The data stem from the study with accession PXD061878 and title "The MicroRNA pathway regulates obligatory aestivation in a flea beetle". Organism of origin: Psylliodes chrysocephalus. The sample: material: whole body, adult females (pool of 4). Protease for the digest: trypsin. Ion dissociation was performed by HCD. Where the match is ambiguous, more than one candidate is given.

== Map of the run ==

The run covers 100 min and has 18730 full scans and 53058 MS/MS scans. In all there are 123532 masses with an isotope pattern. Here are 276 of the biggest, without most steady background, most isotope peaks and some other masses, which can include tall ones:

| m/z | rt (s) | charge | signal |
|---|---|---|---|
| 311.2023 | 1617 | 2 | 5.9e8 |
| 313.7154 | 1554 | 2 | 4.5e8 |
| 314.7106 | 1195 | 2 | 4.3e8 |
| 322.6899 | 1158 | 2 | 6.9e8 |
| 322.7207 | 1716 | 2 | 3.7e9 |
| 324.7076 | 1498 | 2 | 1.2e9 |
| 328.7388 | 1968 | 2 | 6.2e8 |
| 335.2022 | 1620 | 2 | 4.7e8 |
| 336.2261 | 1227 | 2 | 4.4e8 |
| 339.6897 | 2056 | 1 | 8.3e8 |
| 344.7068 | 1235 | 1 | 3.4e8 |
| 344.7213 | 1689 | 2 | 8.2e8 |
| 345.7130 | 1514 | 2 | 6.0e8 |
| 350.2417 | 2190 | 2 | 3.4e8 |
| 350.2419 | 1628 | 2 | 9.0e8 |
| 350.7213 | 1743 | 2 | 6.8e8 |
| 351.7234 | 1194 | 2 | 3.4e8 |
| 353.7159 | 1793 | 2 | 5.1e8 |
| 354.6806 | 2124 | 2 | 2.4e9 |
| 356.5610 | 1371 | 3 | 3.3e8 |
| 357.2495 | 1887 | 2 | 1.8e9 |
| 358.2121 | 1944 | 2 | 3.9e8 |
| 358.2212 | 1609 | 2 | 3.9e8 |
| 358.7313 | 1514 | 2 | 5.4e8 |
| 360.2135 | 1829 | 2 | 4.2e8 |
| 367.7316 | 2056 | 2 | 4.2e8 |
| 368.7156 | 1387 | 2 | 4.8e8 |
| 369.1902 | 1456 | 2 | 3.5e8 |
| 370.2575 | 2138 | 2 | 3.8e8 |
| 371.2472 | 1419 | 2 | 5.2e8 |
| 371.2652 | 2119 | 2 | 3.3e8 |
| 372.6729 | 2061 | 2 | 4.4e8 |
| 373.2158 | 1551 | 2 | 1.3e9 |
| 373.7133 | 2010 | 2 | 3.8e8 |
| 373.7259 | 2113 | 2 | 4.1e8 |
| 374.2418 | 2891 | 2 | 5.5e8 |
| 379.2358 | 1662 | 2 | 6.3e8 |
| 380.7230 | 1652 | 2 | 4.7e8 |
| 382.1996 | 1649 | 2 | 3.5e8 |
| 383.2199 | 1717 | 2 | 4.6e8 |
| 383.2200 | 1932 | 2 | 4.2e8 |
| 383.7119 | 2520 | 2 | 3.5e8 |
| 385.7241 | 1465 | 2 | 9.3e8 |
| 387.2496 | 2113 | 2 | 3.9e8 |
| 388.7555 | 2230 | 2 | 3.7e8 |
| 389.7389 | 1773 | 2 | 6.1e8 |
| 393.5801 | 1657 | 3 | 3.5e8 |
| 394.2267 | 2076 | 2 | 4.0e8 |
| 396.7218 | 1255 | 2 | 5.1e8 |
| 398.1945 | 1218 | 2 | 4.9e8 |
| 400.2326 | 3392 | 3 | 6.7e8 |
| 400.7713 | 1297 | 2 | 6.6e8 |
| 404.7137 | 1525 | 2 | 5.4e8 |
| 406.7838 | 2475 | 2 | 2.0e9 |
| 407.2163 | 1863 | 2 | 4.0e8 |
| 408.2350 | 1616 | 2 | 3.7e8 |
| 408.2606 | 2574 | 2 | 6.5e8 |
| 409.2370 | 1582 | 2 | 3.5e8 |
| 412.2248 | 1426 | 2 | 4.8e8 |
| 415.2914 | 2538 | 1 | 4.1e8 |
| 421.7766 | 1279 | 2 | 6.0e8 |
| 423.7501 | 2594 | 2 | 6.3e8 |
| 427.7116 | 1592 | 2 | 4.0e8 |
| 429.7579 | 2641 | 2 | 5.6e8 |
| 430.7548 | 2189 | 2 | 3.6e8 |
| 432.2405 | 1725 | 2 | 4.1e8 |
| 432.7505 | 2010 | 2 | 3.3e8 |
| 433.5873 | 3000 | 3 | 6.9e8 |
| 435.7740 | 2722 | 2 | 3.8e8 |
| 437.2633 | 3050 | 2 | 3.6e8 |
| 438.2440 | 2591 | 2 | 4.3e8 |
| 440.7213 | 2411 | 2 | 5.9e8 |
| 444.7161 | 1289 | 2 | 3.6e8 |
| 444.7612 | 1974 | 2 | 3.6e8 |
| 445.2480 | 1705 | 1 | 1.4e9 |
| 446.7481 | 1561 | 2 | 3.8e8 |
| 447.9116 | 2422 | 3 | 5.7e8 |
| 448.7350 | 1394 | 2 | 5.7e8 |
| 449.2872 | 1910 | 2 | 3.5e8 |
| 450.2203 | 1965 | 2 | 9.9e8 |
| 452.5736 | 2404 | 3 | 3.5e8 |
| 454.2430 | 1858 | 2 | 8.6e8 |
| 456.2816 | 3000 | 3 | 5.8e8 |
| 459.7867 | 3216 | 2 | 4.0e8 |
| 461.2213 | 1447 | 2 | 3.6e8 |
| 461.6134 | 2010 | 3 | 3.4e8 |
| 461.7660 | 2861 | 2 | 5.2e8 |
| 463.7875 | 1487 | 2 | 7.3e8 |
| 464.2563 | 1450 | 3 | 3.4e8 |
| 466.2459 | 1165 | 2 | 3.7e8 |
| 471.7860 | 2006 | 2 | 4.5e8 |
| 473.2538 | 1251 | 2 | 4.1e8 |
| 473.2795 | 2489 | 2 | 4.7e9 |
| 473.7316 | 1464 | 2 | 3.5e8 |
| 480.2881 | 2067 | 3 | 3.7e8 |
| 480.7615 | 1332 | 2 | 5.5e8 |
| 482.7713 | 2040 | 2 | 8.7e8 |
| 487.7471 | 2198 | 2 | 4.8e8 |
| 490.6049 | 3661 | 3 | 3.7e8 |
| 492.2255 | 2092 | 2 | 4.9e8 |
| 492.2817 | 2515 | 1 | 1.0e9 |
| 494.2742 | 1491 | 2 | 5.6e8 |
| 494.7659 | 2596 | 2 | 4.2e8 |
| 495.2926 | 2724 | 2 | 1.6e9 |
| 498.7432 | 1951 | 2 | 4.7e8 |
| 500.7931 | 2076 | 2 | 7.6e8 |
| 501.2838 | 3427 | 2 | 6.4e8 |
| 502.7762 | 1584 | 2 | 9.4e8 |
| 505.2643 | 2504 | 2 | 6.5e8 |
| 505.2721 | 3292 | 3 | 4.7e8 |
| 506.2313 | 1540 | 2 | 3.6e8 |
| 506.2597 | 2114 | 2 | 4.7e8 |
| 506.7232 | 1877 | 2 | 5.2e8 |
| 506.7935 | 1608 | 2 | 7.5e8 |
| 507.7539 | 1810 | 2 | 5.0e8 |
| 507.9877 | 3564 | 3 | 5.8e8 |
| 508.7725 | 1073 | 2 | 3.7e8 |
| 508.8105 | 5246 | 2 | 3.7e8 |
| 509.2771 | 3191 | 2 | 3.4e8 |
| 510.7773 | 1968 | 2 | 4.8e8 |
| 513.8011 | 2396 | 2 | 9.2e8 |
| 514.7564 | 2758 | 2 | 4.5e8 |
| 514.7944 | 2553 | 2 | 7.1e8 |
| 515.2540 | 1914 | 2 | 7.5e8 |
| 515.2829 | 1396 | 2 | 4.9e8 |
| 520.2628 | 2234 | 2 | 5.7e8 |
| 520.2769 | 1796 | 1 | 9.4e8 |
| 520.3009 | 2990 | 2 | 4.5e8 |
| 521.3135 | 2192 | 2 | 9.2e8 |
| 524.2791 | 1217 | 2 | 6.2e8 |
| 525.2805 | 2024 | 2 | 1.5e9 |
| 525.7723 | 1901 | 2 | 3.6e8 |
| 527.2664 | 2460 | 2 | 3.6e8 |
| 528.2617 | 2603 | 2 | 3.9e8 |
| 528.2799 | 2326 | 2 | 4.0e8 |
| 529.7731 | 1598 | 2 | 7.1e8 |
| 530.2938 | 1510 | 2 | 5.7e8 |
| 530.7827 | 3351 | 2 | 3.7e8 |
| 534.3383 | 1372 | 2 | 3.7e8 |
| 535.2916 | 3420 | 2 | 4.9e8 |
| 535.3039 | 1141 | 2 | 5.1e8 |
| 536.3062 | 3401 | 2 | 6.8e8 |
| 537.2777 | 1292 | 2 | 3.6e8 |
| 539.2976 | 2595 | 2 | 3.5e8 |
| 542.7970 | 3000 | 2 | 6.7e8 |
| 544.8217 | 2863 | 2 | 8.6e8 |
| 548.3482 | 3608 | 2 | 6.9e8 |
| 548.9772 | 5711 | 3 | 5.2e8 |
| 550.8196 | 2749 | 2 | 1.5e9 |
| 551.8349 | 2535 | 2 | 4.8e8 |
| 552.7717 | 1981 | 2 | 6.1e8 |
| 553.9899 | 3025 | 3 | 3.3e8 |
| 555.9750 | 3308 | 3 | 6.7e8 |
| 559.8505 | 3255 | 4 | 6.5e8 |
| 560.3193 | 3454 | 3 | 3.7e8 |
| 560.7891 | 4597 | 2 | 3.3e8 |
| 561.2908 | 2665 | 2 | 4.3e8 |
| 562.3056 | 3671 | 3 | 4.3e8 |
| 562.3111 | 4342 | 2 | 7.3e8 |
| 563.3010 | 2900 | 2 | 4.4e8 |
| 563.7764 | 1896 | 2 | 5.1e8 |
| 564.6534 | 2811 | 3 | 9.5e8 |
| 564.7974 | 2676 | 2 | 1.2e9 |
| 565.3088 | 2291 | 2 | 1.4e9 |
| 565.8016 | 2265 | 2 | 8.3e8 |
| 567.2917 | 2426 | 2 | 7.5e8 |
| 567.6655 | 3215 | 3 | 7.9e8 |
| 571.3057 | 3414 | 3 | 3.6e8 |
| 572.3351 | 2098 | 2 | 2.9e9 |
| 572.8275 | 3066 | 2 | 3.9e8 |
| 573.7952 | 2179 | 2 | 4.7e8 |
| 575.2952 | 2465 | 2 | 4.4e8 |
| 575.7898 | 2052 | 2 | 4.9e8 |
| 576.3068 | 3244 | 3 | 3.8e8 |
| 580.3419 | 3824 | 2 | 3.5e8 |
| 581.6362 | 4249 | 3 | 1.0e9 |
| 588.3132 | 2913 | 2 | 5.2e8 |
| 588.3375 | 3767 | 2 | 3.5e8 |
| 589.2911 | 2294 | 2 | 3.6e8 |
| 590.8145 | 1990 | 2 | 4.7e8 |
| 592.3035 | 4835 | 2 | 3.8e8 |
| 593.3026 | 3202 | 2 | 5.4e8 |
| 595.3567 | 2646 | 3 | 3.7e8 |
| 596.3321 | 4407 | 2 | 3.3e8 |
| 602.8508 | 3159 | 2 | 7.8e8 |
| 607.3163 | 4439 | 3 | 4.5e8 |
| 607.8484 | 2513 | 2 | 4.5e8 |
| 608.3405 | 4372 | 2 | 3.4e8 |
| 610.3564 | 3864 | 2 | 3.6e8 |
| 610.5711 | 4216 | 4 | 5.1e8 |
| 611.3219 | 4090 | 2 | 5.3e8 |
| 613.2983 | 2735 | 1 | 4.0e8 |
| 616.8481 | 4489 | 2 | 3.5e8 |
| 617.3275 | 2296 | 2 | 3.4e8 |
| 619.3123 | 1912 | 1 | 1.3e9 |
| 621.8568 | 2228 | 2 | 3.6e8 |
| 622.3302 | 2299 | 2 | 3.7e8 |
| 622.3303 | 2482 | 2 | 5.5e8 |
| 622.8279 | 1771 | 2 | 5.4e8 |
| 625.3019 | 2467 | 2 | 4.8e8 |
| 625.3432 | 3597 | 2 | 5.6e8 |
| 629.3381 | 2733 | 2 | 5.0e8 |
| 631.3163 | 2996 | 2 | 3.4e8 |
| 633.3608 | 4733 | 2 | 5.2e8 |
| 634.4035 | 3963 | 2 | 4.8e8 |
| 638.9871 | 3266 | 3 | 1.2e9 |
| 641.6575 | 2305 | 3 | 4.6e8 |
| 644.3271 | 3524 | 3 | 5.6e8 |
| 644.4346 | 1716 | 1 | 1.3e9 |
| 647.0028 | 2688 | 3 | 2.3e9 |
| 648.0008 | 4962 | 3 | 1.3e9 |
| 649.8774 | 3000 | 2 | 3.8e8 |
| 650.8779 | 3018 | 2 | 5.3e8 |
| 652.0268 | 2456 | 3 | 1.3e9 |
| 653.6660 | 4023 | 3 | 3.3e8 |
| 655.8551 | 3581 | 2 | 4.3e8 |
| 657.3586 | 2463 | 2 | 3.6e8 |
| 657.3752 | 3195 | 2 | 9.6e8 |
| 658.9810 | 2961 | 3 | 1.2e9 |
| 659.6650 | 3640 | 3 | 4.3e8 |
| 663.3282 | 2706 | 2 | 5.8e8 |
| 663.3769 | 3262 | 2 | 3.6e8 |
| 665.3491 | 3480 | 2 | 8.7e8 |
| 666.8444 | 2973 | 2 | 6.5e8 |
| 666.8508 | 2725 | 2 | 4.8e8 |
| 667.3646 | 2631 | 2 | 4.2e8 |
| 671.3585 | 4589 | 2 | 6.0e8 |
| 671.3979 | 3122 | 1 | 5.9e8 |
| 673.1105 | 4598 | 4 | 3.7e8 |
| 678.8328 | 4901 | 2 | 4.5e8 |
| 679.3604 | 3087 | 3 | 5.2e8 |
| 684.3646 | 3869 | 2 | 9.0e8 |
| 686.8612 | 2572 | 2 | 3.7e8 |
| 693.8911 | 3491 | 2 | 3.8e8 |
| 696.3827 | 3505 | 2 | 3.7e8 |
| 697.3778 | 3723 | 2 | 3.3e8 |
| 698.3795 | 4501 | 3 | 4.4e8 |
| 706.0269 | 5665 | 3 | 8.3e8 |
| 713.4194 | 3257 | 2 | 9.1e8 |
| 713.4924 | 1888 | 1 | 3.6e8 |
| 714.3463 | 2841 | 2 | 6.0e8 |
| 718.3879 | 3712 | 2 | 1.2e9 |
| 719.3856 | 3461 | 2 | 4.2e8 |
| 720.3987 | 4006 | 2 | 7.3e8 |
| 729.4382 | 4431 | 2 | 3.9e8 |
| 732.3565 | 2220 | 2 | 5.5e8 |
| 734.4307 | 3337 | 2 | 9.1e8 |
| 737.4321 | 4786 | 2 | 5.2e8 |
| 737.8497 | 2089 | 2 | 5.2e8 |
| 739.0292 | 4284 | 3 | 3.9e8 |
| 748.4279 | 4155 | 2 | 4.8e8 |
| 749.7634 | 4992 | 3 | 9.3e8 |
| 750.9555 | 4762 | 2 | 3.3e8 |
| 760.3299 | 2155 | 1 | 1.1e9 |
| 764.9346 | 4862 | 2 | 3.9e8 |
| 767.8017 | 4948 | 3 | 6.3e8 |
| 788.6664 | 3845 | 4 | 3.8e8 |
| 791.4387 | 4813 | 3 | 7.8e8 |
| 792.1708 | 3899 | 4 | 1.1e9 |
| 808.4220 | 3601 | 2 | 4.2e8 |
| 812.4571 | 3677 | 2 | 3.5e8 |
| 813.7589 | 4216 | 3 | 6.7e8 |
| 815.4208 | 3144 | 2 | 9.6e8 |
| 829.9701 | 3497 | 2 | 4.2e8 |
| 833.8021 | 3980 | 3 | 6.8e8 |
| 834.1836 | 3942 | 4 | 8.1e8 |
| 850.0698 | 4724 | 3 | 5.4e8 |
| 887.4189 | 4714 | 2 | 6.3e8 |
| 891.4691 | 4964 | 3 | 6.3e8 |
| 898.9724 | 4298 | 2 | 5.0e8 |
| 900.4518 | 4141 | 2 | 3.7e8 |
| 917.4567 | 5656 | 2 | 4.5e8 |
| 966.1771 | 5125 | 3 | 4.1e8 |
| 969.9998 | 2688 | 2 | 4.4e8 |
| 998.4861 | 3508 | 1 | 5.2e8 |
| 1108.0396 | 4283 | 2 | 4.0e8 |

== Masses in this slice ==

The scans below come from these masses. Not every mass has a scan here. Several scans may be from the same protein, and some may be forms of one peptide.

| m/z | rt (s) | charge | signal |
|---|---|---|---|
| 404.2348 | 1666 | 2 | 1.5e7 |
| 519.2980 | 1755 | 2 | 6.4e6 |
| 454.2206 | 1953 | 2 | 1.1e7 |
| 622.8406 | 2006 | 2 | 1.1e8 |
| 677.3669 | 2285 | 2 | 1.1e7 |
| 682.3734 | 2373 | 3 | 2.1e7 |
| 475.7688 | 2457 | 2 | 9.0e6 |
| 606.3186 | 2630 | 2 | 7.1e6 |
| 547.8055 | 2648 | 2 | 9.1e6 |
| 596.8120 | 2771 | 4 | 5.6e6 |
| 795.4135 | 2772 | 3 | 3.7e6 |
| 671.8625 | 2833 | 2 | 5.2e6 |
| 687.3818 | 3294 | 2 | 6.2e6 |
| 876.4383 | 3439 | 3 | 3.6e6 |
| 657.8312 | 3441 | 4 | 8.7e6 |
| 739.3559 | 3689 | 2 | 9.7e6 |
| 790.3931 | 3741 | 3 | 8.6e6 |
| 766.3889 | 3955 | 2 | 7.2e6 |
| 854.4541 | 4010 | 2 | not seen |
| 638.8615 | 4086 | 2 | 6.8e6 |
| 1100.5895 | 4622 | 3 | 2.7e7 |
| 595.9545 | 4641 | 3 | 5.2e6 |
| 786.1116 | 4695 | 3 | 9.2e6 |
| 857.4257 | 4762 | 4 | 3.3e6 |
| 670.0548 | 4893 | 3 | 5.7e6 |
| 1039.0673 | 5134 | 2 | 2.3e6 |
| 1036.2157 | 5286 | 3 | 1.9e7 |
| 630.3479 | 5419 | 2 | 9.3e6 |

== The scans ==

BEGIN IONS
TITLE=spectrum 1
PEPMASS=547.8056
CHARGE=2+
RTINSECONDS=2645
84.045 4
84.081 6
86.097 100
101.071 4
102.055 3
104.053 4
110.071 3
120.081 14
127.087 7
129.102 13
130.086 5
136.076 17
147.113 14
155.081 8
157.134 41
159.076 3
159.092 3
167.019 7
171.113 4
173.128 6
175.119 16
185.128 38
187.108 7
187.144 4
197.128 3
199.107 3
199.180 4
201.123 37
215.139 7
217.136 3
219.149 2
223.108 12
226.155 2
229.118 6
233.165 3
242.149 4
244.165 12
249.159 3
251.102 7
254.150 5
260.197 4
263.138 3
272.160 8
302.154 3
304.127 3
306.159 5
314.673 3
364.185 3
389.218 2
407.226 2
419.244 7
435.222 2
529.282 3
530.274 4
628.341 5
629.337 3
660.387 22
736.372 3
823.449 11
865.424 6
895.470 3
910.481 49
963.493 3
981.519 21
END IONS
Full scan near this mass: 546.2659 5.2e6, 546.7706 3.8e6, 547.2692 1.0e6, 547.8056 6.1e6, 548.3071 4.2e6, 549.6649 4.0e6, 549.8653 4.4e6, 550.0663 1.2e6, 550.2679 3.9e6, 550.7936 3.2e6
Assigned peaks: y1 +R (175.119), y2 +M (306.159), y3 +I (419.244), y5 +LQ (660.387), y6 +Y (823.449), y7 +S (910.481), y8 +A (981.519), b2 +IA (185.128), b3 +S (272.160), b4 +Y (435.222), y4-NH3 (530.274), b3-H2O (254.150), a2 (157.134), a3 (244.165), a4 (407.226), AS internal (159.076), SY-CO internal (223.108), LQ internal (242.149), SY internal (251.102), SYL internal (364.185), immonium Q-NH3 (84.045), immonium L/I (86.097), immonium Q (101.071), immonium M (104.053), immonium Y (136.076)
Putative peptide: IASYLQIMR
Probability: 0.99

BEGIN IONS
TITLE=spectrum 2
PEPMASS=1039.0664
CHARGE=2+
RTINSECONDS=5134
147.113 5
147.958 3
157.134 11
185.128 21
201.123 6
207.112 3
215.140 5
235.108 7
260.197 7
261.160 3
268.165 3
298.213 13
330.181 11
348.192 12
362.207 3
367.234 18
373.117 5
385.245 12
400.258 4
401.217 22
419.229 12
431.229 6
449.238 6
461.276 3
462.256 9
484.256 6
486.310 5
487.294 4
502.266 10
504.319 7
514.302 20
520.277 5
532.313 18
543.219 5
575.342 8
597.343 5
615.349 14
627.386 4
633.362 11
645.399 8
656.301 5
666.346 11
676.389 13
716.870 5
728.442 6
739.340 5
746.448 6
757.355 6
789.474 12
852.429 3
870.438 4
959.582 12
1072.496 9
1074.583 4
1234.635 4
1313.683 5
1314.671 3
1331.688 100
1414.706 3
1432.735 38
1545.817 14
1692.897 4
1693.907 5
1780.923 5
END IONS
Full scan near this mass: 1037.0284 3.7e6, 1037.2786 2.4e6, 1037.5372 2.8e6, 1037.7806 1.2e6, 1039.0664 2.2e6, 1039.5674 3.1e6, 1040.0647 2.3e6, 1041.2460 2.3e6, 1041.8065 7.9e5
Assigned peaks: none
Putative peptide: none found

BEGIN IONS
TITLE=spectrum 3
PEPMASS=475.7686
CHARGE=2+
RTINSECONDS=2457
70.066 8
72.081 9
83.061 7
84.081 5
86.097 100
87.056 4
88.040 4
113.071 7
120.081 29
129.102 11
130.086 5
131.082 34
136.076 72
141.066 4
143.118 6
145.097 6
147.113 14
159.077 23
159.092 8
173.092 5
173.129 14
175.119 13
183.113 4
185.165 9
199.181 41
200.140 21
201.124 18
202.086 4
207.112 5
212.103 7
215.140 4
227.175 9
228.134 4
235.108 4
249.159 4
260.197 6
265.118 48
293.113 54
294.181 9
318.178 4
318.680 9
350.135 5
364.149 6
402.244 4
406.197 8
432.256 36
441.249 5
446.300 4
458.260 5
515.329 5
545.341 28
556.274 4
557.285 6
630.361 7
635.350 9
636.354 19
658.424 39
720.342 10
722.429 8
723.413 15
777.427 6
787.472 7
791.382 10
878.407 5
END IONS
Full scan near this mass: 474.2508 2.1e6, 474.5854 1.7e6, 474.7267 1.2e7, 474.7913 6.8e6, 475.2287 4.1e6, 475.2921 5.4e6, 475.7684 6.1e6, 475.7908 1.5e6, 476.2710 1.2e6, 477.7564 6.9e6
Assigned peaks: y1 +R (175.119), y4 +GSL (432.256), y5 +L (545.341), y6 +L (658.424), y7 +E (787.472), b2 +YE (293.113), b3 +L (406.197), a2 (265.118), SL-CO internal (173.129), SL-H2O internal (183.113), LL-CO internal (199.181), SL internal (201.124), LL internal (227.175), immonium L/I (86.097), immonium Y (136.076)
Putative peptide: YELLGSLR
Probability: 0.99

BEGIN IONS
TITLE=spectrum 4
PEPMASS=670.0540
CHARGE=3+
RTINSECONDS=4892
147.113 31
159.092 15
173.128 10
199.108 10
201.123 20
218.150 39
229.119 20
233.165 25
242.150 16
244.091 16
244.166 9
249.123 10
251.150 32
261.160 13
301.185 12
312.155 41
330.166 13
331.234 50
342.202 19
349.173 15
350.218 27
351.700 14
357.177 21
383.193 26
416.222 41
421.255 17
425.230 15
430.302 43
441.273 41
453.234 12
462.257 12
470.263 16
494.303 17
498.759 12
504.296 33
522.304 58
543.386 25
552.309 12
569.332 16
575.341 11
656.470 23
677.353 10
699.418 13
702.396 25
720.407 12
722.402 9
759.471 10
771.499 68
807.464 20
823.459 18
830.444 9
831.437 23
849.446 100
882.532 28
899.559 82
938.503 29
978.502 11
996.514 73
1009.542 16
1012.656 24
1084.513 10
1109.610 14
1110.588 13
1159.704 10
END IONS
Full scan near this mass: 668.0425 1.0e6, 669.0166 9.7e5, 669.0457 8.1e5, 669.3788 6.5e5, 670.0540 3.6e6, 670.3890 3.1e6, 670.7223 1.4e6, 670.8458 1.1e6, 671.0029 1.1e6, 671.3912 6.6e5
Assigned peaks: y1 +K (147.113), y2 +A (218.150), y3 +I (331.234), y4 +V (430.302), y5 +I (543.386), y6 +L (656.470), y7 +D (771.499), y8 +Q (899.559), y10 +FL (1159.704), b2 +LH (251.150), b3 +V (350.218), b4 +A (421.255), b5 +T (522.304), b7 +PT (720.407), b8 +E (849.446), b8^2+ (425.230), b9 +F (996.514), b9^2+ (498.759), y2-NH3 (201.123), y8-NH3 (882.532), y8-H2O^2+ (441.273), b5-H2O (504.296), b7-H2O (702.396), b7-H2O^2+ (351.700), b8-H2O (831.437), b8-H2O^2+ (416.222), b9-H2O (978.502), TP internal (199.108), DL internal (229.119), FL-CO internal (233.165), LQ internal (242.150), QD internal (244.091), FL internal (261.160), DLI internal (342.202), LQD internal (357.177), LQDL internal (470.263)
Putative peptide: LHVATPTEFLQDLIVIAK
Probability: 0.99
Likely also present: FGEVHEVVDAVTFLLSDK, charge 3, m/z 669.01; its peaks: y3 (349.173), y4 (462.257), y5 (575.341), y7 (823.459)

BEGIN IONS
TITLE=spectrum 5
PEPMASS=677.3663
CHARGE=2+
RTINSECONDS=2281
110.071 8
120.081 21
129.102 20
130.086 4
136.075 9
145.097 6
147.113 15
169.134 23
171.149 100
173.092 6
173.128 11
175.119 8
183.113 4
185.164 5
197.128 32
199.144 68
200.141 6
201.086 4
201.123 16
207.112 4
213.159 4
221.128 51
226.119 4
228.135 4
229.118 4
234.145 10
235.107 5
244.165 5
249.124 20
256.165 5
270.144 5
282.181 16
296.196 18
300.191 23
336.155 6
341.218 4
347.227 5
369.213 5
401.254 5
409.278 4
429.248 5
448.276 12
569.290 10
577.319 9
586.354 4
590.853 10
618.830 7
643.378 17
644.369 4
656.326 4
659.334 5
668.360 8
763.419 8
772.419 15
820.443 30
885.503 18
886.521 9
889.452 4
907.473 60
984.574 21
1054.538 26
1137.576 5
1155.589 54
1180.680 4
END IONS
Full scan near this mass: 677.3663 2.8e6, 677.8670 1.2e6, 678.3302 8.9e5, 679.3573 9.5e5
Assigned peaks: y1 +K (147.113), y2 +S (234.145), y3 +L (347.227), y4 +T (448.276), y5 +E (577.319), y7 +SV (763.419), y8 +G (820.443), y9 +S (907.473), y10 +F (1054.538), y11 +T (1155.589), b2 +VV (199.144), b3 +T (300.191), y1-H2O (129.102), y1-NH3 (130.086), y11-H2O (1137.576), y11-H2O^2+ (569.290), y12-H2O^2+ (618.830), b3-H2O (282.181), b4-H2O (429.248), a2 (171.149), parent-H2O^2+ (668.360), VT-CO internal (173.128), VT-H2O internal (183.113), VT internal (201.123), FS-CO internal (207.112), TF-CO internal (221.128), VE internal (229.118), FS internal (235.107), TF internal (249.124), TFS internal (336.155), immonium F (120.081)
Putative peptide: VVTFSGSVETLSK
Probability: 0.99

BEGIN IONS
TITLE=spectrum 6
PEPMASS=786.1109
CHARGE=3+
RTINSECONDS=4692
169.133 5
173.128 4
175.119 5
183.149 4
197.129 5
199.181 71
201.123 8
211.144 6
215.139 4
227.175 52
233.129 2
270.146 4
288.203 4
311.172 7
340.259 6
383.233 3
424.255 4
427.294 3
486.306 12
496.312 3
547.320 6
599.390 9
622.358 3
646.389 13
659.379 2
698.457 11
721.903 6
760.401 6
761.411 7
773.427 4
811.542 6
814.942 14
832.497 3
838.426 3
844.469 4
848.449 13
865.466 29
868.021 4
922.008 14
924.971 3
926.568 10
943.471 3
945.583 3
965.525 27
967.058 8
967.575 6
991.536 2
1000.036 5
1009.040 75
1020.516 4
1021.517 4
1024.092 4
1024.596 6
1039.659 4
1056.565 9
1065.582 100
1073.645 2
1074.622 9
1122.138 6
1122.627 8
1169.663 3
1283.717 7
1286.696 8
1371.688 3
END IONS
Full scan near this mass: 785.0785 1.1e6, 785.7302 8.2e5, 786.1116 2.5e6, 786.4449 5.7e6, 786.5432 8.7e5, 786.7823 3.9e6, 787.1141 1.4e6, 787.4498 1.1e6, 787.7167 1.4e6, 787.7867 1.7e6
Assigned peaks: y1 +R (175.119), y2 +L (288.203), y5 +TTG (547.320), y6 +V (646.389), y7 +D (761.411), y8 +S (848.449), y10 +LI (1074.622), y12 +PD (1286.696), y13^2+ +R (721.903), y14^2+ +W (814.942), y15^2+ +T (865.466), y16^2+ +L (922.008), y17^2+ +S (965.525), y18^2+ +S (1009.040), y19^2+ +I (1065.582), b2 +LI (227.175), b3 +I (340.259), b4 +S (427.294), y18-H2O^2+ (1000.036), b5-H2O (496.312), a2 (199.181), IS-CO internal (173.128), LT-H2O internal (197.129), IS internal (201.123), LT internal (215.139)
Putative peptide: LIISSLTWRPDLISDVTTGLR
Probability: 0.99

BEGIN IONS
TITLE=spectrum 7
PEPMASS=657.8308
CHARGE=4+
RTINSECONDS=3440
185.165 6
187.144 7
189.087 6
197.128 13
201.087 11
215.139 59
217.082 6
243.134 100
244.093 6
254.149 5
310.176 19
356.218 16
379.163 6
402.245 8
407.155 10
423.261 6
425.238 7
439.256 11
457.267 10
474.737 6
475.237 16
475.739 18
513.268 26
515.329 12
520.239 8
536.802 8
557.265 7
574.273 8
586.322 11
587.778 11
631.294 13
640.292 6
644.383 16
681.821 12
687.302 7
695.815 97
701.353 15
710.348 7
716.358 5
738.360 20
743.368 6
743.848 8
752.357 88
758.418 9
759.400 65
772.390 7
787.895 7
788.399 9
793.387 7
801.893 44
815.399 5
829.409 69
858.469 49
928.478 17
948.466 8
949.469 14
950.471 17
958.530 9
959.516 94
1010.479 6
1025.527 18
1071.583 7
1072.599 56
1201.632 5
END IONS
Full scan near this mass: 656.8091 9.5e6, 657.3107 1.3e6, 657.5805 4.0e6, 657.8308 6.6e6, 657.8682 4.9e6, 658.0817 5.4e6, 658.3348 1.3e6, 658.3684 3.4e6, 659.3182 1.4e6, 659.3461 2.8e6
Assigned peaks: y2 +YK (310.176), y3 +I (423.261), y4 +Y (586.322), y5 +D (701.353), y6 +A (772.390), y7 +G (829.409), y8 +V (928.478), y9 +P (1025.527), y9^2+ (513.268), b2 +DT (217.082), b9 (1010.479), b10^2+ +H (574.273), b11^2+ +N (631.294), b12^2+ +E (695.815), b13^2+ +L (752.357), b14^2+ +V (801.893), b12-NH3^2+ (687.302), b13-NH3^2+ (743.848), a2 (189.087), GAD internal (244.093), PVG internal (254.149), GADY internal (407.155), ELVP internal (439.256)
Putative peptide: DTDTVHVELHNELVPVGADYIYK at M+1
Probability: 0.99

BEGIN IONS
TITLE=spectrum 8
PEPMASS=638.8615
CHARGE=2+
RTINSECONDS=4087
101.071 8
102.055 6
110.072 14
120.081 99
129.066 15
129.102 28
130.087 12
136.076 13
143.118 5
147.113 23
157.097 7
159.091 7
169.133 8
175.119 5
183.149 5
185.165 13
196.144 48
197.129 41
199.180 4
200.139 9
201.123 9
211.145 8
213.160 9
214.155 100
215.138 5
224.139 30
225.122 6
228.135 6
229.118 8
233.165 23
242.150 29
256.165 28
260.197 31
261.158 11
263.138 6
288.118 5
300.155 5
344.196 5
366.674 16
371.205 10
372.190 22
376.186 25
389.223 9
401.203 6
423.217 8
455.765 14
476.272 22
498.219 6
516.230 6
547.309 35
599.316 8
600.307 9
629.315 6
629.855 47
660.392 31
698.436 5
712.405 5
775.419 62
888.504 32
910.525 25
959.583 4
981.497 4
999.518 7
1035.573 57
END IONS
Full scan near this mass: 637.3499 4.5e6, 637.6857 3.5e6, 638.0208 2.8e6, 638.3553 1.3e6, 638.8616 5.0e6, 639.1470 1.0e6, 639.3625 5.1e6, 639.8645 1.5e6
Assigned peaks: y1 +K (147.113), y2 +L (260.197), y4 +SE (476.272), y5 +A (547.309), y6 +I (660.392), y7 +D (775.419), y8 +L (888.504), y9 +F (1035.573), b2 +QI (242.150), b3 +F (389.223), y1-H2O (129.102), y1-NH3 (130.087), b2-H2O (224.139), b2-NH3 (225.122), b3-H2O (371.205), b3-NH3 (372.190), b5-H2O (599.316), b5-NH3 (600.307), b6-H2O (712.405), b9-H2O (999.518), a1 (101.071), a2 (214.155), parent-H2O^2+ (629.855), LD-CO internal (201.123), LD internal (229.118), IF-CO internal (233.165), IF internal (261.158), ASE internal (288.118), DIA internal (300.155), FLD internal (376.186), IASE internal (401.203), immonium E (102.055), immonium F (120.081)
Putative peptide: QIFLDIASELK
Probability: 0.99

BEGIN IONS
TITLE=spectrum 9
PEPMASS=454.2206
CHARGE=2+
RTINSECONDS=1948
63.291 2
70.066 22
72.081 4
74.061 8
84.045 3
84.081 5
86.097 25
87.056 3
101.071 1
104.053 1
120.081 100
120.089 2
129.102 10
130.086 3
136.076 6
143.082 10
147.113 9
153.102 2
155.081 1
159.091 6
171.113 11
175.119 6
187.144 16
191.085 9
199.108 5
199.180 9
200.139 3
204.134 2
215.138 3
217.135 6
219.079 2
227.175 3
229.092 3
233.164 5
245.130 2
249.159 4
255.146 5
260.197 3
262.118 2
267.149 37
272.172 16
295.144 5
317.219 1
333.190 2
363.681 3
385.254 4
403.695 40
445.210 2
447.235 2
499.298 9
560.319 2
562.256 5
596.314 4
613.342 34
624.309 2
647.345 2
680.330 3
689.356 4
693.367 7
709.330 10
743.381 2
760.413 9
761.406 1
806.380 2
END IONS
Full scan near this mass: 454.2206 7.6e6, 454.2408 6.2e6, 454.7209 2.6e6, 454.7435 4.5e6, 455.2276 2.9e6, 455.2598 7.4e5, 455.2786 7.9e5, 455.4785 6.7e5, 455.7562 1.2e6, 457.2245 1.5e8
Assigned peaks: y1 +K (147.113), y2 +W (333.190), y3 +N (447.235), y4 +D (562.256), y5 +F (709.330), y6 +P (806.380), y6^2+ (403.695), b2 +TP (199.108), y1-H2O (129.102), y1-NH3 (130.086), a1 (74.061), a2 (171.113), parent-H2O^2+ (445.210), PF-CO internal (217.135), PF internal (245.130), immonium P (70.066), immonium K-NH3 (84.081), immonium N (87.056), immonium F (120.081), immonium W (159.091)
Putative peptide: TPFDNWK
Probability: 0.99

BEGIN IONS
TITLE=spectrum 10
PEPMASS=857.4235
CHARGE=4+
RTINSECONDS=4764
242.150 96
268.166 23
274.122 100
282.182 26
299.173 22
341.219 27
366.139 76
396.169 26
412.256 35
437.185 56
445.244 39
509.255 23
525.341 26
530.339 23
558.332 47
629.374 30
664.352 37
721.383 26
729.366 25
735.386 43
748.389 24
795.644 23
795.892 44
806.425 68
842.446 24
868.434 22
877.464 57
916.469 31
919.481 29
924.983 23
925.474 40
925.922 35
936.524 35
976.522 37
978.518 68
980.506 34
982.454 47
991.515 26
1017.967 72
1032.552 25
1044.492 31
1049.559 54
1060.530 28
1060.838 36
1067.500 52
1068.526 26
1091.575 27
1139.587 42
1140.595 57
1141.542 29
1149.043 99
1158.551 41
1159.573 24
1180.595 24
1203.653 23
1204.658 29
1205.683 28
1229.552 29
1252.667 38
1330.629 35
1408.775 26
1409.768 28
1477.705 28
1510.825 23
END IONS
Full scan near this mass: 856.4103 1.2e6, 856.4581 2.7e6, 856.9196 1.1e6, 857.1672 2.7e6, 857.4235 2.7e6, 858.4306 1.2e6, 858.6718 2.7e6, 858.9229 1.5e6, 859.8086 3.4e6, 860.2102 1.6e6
Assigned peaks: y6 (729.366), y7 +L (842.446), y9 +SD (1044.492), y10 +N (1158.551), y12 +TA (1330.629), y13 +F (1477.705), b2 +LQ (242.150), b16^2+ (868.434), b17^2+ +N (925.474), y10-NH3 (1141.542), b17-H2O^2+ (916.469)
Putative peptide: LQIN(deam)PIEAMVHSSLSNNVFTANSDLTFNGYK at M+1
Probability: 0.45
Could also be: LQINPIEAMVHSSLSN(deam)NVFTANSDLTFNGYK at M+1 [0.20]; LQINPIEAMVHSSLSNN(deam)VFTANSDLTFNGYK at M+1 [0.20]

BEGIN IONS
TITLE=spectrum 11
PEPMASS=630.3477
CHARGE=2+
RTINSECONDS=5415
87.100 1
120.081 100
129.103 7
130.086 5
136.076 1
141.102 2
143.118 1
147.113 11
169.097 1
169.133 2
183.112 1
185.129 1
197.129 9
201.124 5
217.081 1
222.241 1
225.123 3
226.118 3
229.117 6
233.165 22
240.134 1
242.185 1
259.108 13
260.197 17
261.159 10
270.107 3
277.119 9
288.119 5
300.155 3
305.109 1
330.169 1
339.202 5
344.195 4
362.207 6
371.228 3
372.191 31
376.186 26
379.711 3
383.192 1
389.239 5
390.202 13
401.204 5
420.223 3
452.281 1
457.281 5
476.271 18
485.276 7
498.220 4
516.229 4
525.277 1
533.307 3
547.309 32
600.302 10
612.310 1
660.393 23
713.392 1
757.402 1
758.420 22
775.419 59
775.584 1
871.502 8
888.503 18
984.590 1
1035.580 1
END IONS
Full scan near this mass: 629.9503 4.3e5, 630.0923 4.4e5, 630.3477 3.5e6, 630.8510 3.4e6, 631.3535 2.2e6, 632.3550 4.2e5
Relative to scan 8, this peptide measures about 17.03 Da lighter. The peaks in common include scan 8's y1, y2, y4, y5, y6, y7, y8 and y9. Shifted by that mass: that scan's b2 to 225.123, b3 to 372.191.
Assigned peaks: y1 +K (147.113), y2 +L (260.197), y3 +E (389.239), y4 +S (476.271), y5 +A (547.309), y6 +I (660.393), y7 +D (775.419), y8 +L (888.503), y9 +F (1035.580), b2 +(pyro)-QI (225.123), b3 +F (372.191), b4 +L (485.276), b5 +D (600.302), b6 +I (713.392), y1-H2O (129.103), y1-NH3 (130.086), y2-H2O (242.185), y3-H2O (371.228), y7-H2O (757.402), a2 (197.129), a3 (344.195), a4 (457.281), IA internal (185.129), LD-CO internal (201.124), SE internal (217.081), LD internal (229.117), IF-CO internal (233.165), IF internal (261.159), ASE-H2O internal (270.107), ASE internal (288.119), DIA internal (300.155), SEL internal (330.169), FLD internal (376.186), IASE internal (401.204), immonium F (120.081)
Putative peptide: (pyro)-QIFLDIASELK
Probability: 0.99

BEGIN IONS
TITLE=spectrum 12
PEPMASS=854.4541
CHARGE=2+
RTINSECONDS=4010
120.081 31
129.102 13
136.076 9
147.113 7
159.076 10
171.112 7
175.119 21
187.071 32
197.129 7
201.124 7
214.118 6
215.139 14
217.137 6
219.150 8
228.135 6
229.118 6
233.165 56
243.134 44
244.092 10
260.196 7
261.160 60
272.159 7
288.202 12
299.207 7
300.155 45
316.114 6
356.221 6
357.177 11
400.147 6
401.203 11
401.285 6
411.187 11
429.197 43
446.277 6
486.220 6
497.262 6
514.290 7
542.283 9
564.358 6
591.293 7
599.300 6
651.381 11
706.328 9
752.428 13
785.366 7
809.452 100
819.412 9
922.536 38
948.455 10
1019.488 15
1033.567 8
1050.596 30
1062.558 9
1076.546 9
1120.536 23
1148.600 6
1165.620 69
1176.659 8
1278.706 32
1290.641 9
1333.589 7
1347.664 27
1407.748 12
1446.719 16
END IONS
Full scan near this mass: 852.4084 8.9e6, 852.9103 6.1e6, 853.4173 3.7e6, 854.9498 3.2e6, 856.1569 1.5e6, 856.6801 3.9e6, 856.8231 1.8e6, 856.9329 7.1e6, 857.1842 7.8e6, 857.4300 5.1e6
Assigned peaks: y1 +R (175.119), y2 +L (288.202), y3 +I (401.285), y5 +SY (651.381), y6 +T (752.428), y7 +G (809.452), y8 +I (922.536), y9 +Q (1050.596), y10 +D (1165.620), y11 +I (1278.706), y12 +E (1407.748), b2 +GE (187.071), b3 +L (300.155), b4 +E (429.197), b5 +I (542.283), b7 +DQ (785.366), y9-NH3 (1033.567), y10-NH3 (1148.600), b4-H2O (411.187), a2 (159.076), a3 (272.159), a4 (401.203), a5 (514.290), IG internal (171.112), ID-CO internal (201.124), EL-CO internal (215.139), ID internal (229.118), EL internal (243.134), DQ internal (244.092), LEI internal (356.221), IDQ internal (357.177), EIDQ internal (486.220), immonium Y (136.076)
Putative peptide: GELEIDQIGTSYILR at M+1
Probability: 0.99

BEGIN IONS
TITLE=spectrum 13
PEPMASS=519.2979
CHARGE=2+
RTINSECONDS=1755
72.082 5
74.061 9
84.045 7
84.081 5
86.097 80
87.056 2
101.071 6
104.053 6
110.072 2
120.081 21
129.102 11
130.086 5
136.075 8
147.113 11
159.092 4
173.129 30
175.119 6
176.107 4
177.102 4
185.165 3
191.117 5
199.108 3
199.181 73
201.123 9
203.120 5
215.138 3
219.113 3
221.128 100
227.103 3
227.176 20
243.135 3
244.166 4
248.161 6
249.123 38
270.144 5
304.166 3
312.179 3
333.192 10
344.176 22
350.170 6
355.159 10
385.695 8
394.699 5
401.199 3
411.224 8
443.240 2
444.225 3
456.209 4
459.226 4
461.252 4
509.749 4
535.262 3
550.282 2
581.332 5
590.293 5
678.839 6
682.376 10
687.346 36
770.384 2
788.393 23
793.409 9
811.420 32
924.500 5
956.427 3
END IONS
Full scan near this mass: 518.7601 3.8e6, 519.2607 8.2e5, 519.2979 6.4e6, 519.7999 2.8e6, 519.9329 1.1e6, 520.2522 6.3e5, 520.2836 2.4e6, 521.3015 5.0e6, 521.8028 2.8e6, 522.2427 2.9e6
Assigned peaks: y1 +K (147.113), y2 +T (248.161), y3 +Y (411.224), y5 +GL (581.332), y6 +T (682.376), y7 +E (811.420), y8 +I (924.500), b2 +LI (227.176), y1-H2O (129.102), y1-NH3 (130.086), y7-H2O (793.409), a2 (199.181), immonium T (74.061), immonium E-H2O (84.045), immonium K-NH3 (84.081), immonium L/I (86.097), immonium Y (136.075)
Putative peptide: LIETGLYTK
Probability: 0.99

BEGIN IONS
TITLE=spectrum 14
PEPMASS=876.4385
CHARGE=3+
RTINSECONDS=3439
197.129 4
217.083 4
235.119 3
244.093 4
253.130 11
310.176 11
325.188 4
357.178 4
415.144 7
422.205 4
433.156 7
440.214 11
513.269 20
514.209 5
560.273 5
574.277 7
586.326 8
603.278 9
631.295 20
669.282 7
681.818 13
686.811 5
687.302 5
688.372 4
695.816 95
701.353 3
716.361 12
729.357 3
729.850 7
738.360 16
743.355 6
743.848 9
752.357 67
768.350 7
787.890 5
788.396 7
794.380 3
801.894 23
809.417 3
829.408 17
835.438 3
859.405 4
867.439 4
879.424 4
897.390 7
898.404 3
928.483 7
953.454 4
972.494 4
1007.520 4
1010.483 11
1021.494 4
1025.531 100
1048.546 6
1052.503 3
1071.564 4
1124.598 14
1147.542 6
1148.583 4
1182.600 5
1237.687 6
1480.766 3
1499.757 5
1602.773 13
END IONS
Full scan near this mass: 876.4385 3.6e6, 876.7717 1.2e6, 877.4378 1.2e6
Assigned peaks: y2 +YK (310.176), y4 +YI (586.326), y5 +D (701.353), y7 +GA (829.408), y8 +V (928.483), y9 +P (1025.531), y9^2+ (513.269), y10 +V (1124.598), y11 +L (1237.687), y13 +NE (1480.766), y14^2+ +H (809.417), y18^2+ (1048.546), b2 +DT (217.083), b4 +DT (433.156), b6 +VH (669.282), b7 +V (768.350), b8 +E (897.390), b9 +L (1010.483), b10 +H (1147.542), b10^2+ (574.277), b11^2+ +N (631.295), b12^2+ +E (695.816), b13^2+ +L (752.357), b14 +V (1602.773), b14^2+ (801.894), b19^2+ (1021.494), y9-H2O (1007.520), b4-H2O (415.144), b5-H2O (514.209), b12-H2O^2+ (686.811), b12-NH3^2+ (687.302), b13-H2O^2+ (743.355), b13-NH3^2+ (743.848), VP internal (197.129), NE internal (244.093), PVGA internal (325.188), NEL internal (357.178), PVGAD internal (440.214), PVGADY internal (603.278)
Putative peptide: DTDTVHVELHNELVPVGADYIYK
Probability: 0.99

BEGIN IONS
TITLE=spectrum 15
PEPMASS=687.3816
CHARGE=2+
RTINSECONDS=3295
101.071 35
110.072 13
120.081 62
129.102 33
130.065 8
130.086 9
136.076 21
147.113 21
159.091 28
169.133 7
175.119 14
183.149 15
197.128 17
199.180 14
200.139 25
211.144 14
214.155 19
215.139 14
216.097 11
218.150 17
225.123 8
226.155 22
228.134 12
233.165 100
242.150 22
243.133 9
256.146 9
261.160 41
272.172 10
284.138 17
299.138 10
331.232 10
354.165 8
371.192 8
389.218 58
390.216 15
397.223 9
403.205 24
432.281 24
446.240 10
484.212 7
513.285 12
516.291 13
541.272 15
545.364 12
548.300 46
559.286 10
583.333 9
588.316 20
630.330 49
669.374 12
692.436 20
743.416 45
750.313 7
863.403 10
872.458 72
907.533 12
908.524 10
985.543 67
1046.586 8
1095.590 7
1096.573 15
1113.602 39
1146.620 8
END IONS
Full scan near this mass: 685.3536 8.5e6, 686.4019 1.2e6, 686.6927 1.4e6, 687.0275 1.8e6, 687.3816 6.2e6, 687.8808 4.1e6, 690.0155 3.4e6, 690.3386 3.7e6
Assigned peaks: y1 +R (175.119), y3 +NN (403.205), y4 +I (516.291), y5 +N (630.330), y6 +L (743.416), y7 +E (872.458), y8 +I (985.543), y9 +Q (1113.602), b2 +FI (261.160), b3 +Q (389.218), y9-H2O (1095.590), y9-NH3 (1096.573), y9-H2O^2+ (548.300), a2 (233.165), LN-CO internal (200.139), IQ-CO internal (214.155), IE-CO internal (215.139), IE-H2O internal (225.123), LN internal (228.134), IQ internal (242.150), IE internal (243.133), QIE internal (371.192), immonium Q (101.071), immonium F (120.081)
Putative peptide: FIQIELNINNR
Probability: 0.99

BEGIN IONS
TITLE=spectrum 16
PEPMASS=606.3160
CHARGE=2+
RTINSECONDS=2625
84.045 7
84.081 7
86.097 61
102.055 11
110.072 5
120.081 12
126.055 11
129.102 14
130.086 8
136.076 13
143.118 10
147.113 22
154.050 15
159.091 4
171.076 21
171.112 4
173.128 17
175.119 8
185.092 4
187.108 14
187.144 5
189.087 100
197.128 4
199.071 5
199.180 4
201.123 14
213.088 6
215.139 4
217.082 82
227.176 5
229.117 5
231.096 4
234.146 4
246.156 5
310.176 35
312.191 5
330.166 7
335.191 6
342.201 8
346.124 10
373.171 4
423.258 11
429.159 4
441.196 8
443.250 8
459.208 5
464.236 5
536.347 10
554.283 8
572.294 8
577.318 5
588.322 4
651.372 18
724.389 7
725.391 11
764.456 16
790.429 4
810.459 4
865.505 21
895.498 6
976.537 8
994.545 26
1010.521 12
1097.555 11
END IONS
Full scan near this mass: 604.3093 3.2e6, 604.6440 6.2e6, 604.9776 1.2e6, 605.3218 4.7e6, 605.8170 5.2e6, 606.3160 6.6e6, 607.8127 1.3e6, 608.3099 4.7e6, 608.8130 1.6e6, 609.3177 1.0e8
Assigned peaks: y1 +K (147.113), y2 +Y (310.176), y3 +I (423.258), y4 +L (536.347), y5 +D (651.372), y6 +L (764.456), y7 +T (865.505), y8 +E (994.545), b2 +SE (217.082), b3 +E (346.124), y1-H2O (129.102), y1-NH3 (130.086), y8-H2O (976.537), b2-H2O (199.071), b4-H2O (429.159), a2 (189.087), TL-CO internal (187.144), TL-H2O internal (197.128), LI-CO internal (199.180), LD-CO internal (201.123), ET-H2O internal (213.088), TL internal (215.139), LI internal (227.176), LD internal (229.117), ET internal (231.096), TLD internal (330.166), LDL internal (342.201), TLDL internal (443.250), ETLD internal (459.208), immonium E-H2O (84.045), immonium K-NH3 (84.081), immonium L/I (86.097), immonium E (102.055), immonium Y (136.076)
Putative peptide: SEETLDLIYK at M+1
Probability: 0.99

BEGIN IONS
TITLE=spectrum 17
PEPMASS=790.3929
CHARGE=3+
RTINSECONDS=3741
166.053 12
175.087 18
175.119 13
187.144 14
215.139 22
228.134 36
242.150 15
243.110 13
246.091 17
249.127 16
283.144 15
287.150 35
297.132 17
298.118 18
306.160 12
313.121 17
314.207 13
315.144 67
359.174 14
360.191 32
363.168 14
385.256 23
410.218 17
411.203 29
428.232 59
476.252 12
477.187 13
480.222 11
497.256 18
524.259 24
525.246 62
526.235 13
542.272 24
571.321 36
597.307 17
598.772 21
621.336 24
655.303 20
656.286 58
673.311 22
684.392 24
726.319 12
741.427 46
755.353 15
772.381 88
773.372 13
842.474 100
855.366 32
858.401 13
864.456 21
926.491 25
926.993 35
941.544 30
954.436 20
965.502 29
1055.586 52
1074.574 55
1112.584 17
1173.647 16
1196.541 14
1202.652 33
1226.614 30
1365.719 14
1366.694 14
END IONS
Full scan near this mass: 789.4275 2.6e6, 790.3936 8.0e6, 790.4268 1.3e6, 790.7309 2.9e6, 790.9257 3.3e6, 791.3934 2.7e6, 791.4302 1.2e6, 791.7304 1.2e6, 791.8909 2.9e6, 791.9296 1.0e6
Assigned peaks: y5 (684.392), y9 (1074.574), y10 +V (1173.647), b6 (726.319), b7 +E (855.366), b8 +V (954.436), b10 +NQ (1196.541), b10^2+ (598.772), b9-NH3^2+ (526.235)
Putative peptide: HTLMNEEVNQVGSFVWTHLK
Probability: 0.90

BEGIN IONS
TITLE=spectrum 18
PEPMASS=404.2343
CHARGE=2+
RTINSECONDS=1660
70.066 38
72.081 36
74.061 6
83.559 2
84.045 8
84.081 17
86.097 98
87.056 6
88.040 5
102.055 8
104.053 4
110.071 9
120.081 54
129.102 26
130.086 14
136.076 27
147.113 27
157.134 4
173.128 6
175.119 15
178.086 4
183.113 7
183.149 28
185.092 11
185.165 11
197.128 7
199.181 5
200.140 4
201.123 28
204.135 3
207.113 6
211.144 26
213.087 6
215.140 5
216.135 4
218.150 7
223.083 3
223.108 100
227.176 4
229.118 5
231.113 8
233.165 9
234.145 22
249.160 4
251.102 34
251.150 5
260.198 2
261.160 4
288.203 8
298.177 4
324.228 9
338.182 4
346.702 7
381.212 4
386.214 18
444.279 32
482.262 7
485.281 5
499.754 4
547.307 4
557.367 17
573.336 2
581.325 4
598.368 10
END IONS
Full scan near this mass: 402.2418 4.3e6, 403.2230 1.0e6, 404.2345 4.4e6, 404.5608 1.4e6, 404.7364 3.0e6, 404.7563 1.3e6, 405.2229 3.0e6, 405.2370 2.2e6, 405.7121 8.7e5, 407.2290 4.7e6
Assigned peaks: y1 +K (147.113), y2 +S (234.145), y4 +PL (444.279), y5 +L (557.367), b2 +SY (251.102), y1-H2O (129.102), y1-NH3 (130.086), y2-H2O (216.135), a2 (223.108), LS-CO internal (173.128), LS-H2O internal (183.113), LP-CO internal (183.149), LS internal (201.123), LP internal (211.144), PLS internal (298.177), LPL internal (324.228), immonium P (70.066), immonium K-NH3 (84.081), immonium L/I (86.097), immonium Y (136.076)
Putative peptide: SYLPLSK
Probability: 0.90

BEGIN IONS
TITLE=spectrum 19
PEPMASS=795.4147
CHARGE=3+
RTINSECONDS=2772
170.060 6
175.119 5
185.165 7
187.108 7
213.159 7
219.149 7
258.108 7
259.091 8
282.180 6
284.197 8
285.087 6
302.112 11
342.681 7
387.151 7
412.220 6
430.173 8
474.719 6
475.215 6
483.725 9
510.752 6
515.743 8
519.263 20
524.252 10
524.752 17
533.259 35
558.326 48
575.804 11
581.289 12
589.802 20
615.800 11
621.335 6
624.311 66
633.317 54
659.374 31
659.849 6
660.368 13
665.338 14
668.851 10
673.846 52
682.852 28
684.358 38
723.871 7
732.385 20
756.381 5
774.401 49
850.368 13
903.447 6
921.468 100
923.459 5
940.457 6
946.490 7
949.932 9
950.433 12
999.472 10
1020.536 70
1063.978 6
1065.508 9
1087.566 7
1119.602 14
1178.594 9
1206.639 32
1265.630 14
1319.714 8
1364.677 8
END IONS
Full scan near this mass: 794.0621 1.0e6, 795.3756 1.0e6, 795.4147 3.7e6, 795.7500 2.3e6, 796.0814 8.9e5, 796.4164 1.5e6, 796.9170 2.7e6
Assigned peaks: y6 (558.326), y7 +T (659.374), y8 +D (774.401), y9 +F (921.468), y10 +V (1020.536), y11 +V (1119.602), y12 +S (1206.639), y13 +I (1319.714), y13^2+ (660.368), b2 +WD (302.112), b3 +Q (430.173), b8^2+ (483.725), b9 +V (1065.508), b9^2+ (533.259), b10 +I (1178.594), b10^2+ (589.802), b11 +S (1265.630), b11^2+ (633.317), b12^2+ +V (682.852), b13^2+ +V (732.385), y8-H2O (756.381), b8-H2O^2+ (474.719), b8-NH3^2+ (475.215), b9-H2O^2+ (524.252), b9-NH3^2+ (524.752), b10-NH3^2+ (581.289), b11-H2O^2+ (624.311), b12-H2O^2+ (673.846), b13-NH3^2+ (723.871), VI-CO internal (185.165), SV internal (187.108), VI internal (213.159), PGSAV internal (412.220), PHSSVI internal (621.335)
Putative peptide: WDQKPHSSVISVVFDTPGSAVK
Probability: 0.99

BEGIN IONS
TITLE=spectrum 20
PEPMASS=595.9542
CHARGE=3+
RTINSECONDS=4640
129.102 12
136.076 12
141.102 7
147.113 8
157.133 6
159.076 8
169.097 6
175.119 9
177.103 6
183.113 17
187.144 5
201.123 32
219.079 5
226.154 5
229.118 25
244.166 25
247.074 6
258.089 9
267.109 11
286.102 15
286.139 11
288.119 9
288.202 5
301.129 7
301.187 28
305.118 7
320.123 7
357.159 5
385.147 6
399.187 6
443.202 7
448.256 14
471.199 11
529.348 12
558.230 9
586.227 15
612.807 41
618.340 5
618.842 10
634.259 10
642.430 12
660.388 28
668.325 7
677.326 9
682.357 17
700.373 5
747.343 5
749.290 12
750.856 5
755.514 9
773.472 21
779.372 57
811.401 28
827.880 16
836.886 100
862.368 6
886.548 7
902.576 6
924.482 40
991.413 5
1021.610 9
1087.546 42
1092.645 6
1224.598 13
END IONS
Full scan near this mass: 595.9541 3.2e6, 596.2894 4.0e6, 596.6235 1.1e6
Assigned peaks: y1 +K (147.113), y2 +P (244.166), y3 +G (301.187), y4 +F (448.256), y6 +SF (682.357), y7 +E (811.401), y8 +L (924.482), y9 +Y (1087.546), y10 +H (1224.598), y10^2+ (612.807), y11^2+ +E (677.326), y12^2+ +F (750.856), y13^2+ +G (779.372), y14^2+ +D (836.886), b2 +ID (229.118), b3 +G (286.139), b7 (862.368), y1-H2O (129.102), y2-H2O (226.154), y11-H2O^2+ (668.325), y14-H2O^2+ (827.880), a2 (201.123), EH internal (267.109), HY internal (301.129), DGF internal (320.123), GFEH internal (471.199), immonium Y (136.076)
Putative peptide: IDGFEHYLESFFGPK
Probability: 0.99

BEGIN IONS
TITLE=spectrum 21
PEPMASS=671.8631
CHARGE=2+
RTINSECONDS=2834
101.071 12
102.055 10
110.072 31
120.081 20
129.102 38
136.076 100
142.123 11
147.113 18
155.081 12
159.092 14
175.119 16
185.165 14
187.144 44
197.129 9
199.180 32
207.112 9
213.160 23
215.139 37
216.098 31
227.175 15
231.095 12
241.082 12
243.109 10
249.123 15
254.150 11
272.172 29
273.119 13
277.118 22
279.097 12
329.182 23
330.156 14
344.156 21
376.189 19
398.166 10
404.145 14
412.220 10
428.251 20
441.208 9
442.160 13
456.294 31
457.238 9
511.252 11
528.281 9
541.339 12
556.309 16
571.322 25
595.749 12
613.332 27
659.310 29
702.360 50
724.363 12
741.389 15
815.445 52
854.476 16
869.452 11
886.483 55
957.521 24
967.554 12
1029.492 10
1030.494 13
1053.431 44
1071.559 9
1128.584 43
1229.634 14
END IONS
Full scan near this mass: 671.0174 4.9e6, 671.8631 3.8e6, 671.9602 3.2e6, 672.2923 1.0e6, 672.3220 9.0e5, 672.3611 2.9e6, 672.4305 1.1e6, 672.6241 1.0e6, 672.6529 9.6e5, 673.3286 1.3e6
Assigned peaks: y1 +R (175.119), y2 +P (272.172), y4 +AL (456.294), y5 +D (571.322), y6 +M (702.360), y7 +L (815.445), y8 +A (886.483), y9 +A (957.521), y11 +GN (1128.584), y12 +T (1229.634), b2 +IT (215.139), b5 +GNA (457.238), b6 +A (528.281), b11 (1071.559), y8-NH3 (869.452), b2-H2O (197.129), b3-H2O (254.150), b6-NH3 (511.252), a2 (187.144), GNA internal (243.109), TGN internal (273.119), TGNA internal (344.156)
Putative peptide: ITGNAALMDALPR
Probability: 0.99

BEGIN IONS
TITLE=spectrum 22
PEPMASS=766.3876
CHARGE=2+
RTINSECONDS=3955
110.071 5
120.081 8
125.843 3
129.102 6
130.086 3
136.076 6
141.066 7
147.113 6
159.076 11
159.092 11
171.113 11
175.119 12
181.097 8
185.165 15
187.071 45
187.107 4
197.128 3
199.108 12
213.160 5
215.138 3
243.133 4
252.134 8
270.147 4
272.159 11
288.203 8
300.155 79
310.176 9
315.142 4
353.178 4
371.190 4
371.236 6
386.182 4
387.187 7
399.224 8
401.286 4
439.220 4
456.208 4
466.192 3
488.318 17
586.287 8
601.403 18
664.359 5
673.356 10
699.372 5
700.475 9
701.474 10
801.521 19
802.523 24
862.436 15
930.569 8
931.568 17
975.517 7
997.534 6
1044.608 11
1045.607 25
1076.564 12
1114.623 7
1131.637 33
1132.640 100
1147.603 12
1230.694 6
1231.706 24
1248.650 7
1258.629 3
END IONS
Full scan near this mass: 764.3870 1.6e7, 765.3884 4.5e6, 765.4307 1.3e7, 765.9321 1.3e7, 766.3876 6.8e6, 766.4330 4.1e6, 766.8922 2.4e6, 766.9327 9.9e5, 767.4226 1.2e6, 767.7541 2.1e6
Assigned peaks: y1 +K (147.113), y2 +Y (310.176), y3 +E (439.220), y4 +F (586.287), y5 +L (699.372), y6 +Y (862.436), y7 +I (975.517), y8 +T (1076.564), y9 +A (1147.603), y10 +T (1248.650), y11^2+ +P (673.356), b2 +AD (187.071), b5 +PTA (456.208), y1-H2O (129.102), y1-NH3 (130.086), a2 (159.076), PTA-H2O internal (252.134), PTA internal (270.147), PTAT internal (371.190), immonium F (120.081), immonium Y (136.076)
Putative peptide: ADPTATIYLFEYK
Probability: 0.99
Likely also present: GELVSNETVLSILR, charge 2, m/z 765.43; its peaks: y1 (175.119), y2 (288.203), b3 (300.155), b4 (399.224), y3 (401.286), y4 (488.318), y5 (601.403), y6 (700.475), y7 (801.521), y9 (1044.608), y10 (1131.637)

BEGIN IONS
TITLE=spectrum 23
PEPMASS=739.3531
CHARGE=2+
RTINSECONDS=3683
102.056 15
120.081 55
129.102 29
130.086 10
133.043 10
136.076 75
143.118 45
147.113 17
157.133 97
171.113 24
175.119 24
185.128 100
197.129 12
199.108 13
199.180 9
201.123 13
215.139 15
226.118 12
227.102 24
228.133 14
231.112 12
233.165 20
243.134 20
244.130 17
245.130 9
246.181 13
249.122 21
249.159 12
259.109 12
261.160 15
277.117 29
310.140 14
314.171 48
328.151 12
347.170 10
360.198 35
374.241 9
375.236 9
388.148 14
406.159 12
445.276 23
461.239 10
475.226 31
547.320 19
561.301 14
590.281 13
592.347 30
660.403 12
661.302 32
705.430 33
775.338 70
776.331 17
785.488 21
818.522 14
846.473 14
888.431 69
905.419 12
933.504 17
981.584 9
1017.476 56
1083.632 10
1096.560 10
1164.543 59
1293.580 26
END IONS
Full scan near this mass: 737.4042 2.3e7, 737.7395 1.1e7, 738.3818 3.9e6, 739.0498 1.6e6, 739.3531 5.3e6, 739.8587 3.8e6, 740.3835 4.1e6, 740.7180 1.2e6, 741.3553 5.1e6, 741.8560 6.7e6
Assigned peaks: y1 +R (175.119), y3 +AN (360.198), y4 +D (475.226), y5 +W (661.302), y7 +IN (888.431), y8 +E (1017.476), y9 +F (1164.543), y10 +E (1293.580), b2 +AL (185.128), b3 +E (314.171), b4 +F (461.239), b5 +E (590.281), a2 (157.133), LE-CO internal (215.139), IN internal (228.133), LE internal (243.134), EF-CO internal (249.122), EF-H2O internal (259.109), EF internal (277.117), EFE-H2O internal (388.148), EFE internal (406.159), immonium E (102.056), immonium F (120.081)
Putative peptide: ALEFEINWDANR
Probability: 0.90

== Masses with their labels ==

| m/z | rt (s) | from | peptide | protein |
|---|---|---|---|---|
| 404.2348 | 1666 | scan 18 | SYLPLSK | Vitellogenin domain-containing protein (A0A9P0G871) |
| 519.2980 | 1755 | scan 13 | LIETGLYTK | Vitellogenin domain-containing protein (A0A9P0G871) |
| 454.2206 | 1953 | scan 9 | TPFDNWK | Vitellogenin domain-containing protein (A0A9P0G871) |
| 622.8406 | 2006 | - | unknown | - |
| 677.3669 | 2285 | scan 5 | VVTFSGSVETLSK | Vitellogenin domain-containing protein (A0A9P0G871) |
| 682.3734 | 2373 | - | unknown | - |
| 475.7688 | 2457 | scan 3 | YELLGSLR | Vitellogenin domain-containing protein (A0A9P0G871) |
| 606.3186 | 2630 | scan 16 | SEETLDLIYK at M+1 | Vitellogenin domain-containing protein (A0A9P0G871) |
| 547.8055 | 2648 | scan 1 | IASYLQIMR | Vitellogenin domain-containing protein (A0A9P0G871) |
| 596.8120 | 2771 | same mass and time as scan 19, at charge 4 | WDQKPHSSVISVVFDTPGSAVK | Vitellogenin domain-containing protein (A0A9P0G871) |
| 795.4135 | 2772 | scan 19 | WDQKPHSSVISVVFDTPGSAVK | Vitellogenin domain-containing protein (A0A9P0G871) |
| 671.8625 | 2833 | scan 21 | ITGNAALMDALPR | Vitellogenin domain-containing protein (A0A9P0G871) |
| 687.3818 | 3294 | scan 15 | FIQIELNINNR | Vitellogenin domain-containing protein (A0A9P0G871) |
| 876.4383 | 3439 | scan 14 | DTDTVHVELHNELVPVGADYIYK | Vitellogenin domain-containing protein (A0A9P0G871) |
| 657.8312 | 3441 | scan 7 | DTDTVHVELHNELVPVGADYIYK at M+1 | Vitellogenin domain-containing protein (A0A9P0G871) |
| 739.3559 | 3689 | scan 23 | ALEFEINWDANR | Vitellogenin domain-containing protein (A0A9P0G871) |
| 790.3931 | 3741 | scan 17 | HTLMNEEVNQVGSFVWTHLK | Vitellogenin domain-containing protein (A0A9P0G871) |
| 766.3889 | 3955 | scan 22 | ADPTATIYLFEYK | Vitellogenin domain-containing protein (A0A9P0G871) |
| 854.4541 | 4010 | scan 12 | GELEIDQIGTSYILR at M+1 | Vitellogenin domain-containing protein (A0A9P0G871) |
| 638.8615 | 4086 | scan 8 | QIFLDIASELK | Vitellogenin domain-containing protein (A0A9P0G871) |
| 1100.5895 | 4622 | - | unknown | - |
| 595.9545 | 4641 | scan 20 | IDGFEHYLESFFGPK | Vitellogenin domain-containing protein (A0A9P0G871) |
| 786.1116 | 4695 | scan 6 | LIISSLTWRPDLISDVTTGLR | Vitellogenin domain-containing protein (A0A9P0G871) |
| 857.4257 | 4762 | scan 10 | LQIN(deam)PIEAMVHSSLSNNVFTANSDLTFNGYK at M+1 (uncertain) | Vitellogenin domain-containing protein (A0A9P0G871) |
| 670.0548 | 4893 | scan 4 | LHVATPTEFLQDLIVIAK | Vitellogenin domain-containing protein (A0A9P0G871) |
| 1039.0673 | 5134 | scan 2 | unknown | - |
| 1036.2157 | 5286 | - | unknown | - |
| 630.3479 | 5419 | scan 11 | (pyro)-QIFLDIASELK | Vitellogenin domain-containing protein (A0A9P0G871) |

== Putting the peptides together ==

- Scans 1, 3, 4, 5, 6, 7, 8, 9, 10, 11, 12, 13, 14, 15, 16, 17, 18, 19, 20, 21, 22 and 23: 20 peptides of Vitellogenin domain-containing protein (PSYICH_LOCUS4632, A0A9P0G871). These scans cover residues 561-569, 581-600, 690-704, 992-1026, 1067-1077, 1110-1122, 1488-1499, 1572-1589, 1807-1824, 1958-1972, 2040-2048, 2212-2242, 2274-2286, 2315-2322, 2568-2577, 2748-2770, 3025-3031 and 3149-3169 of its 4177 residues.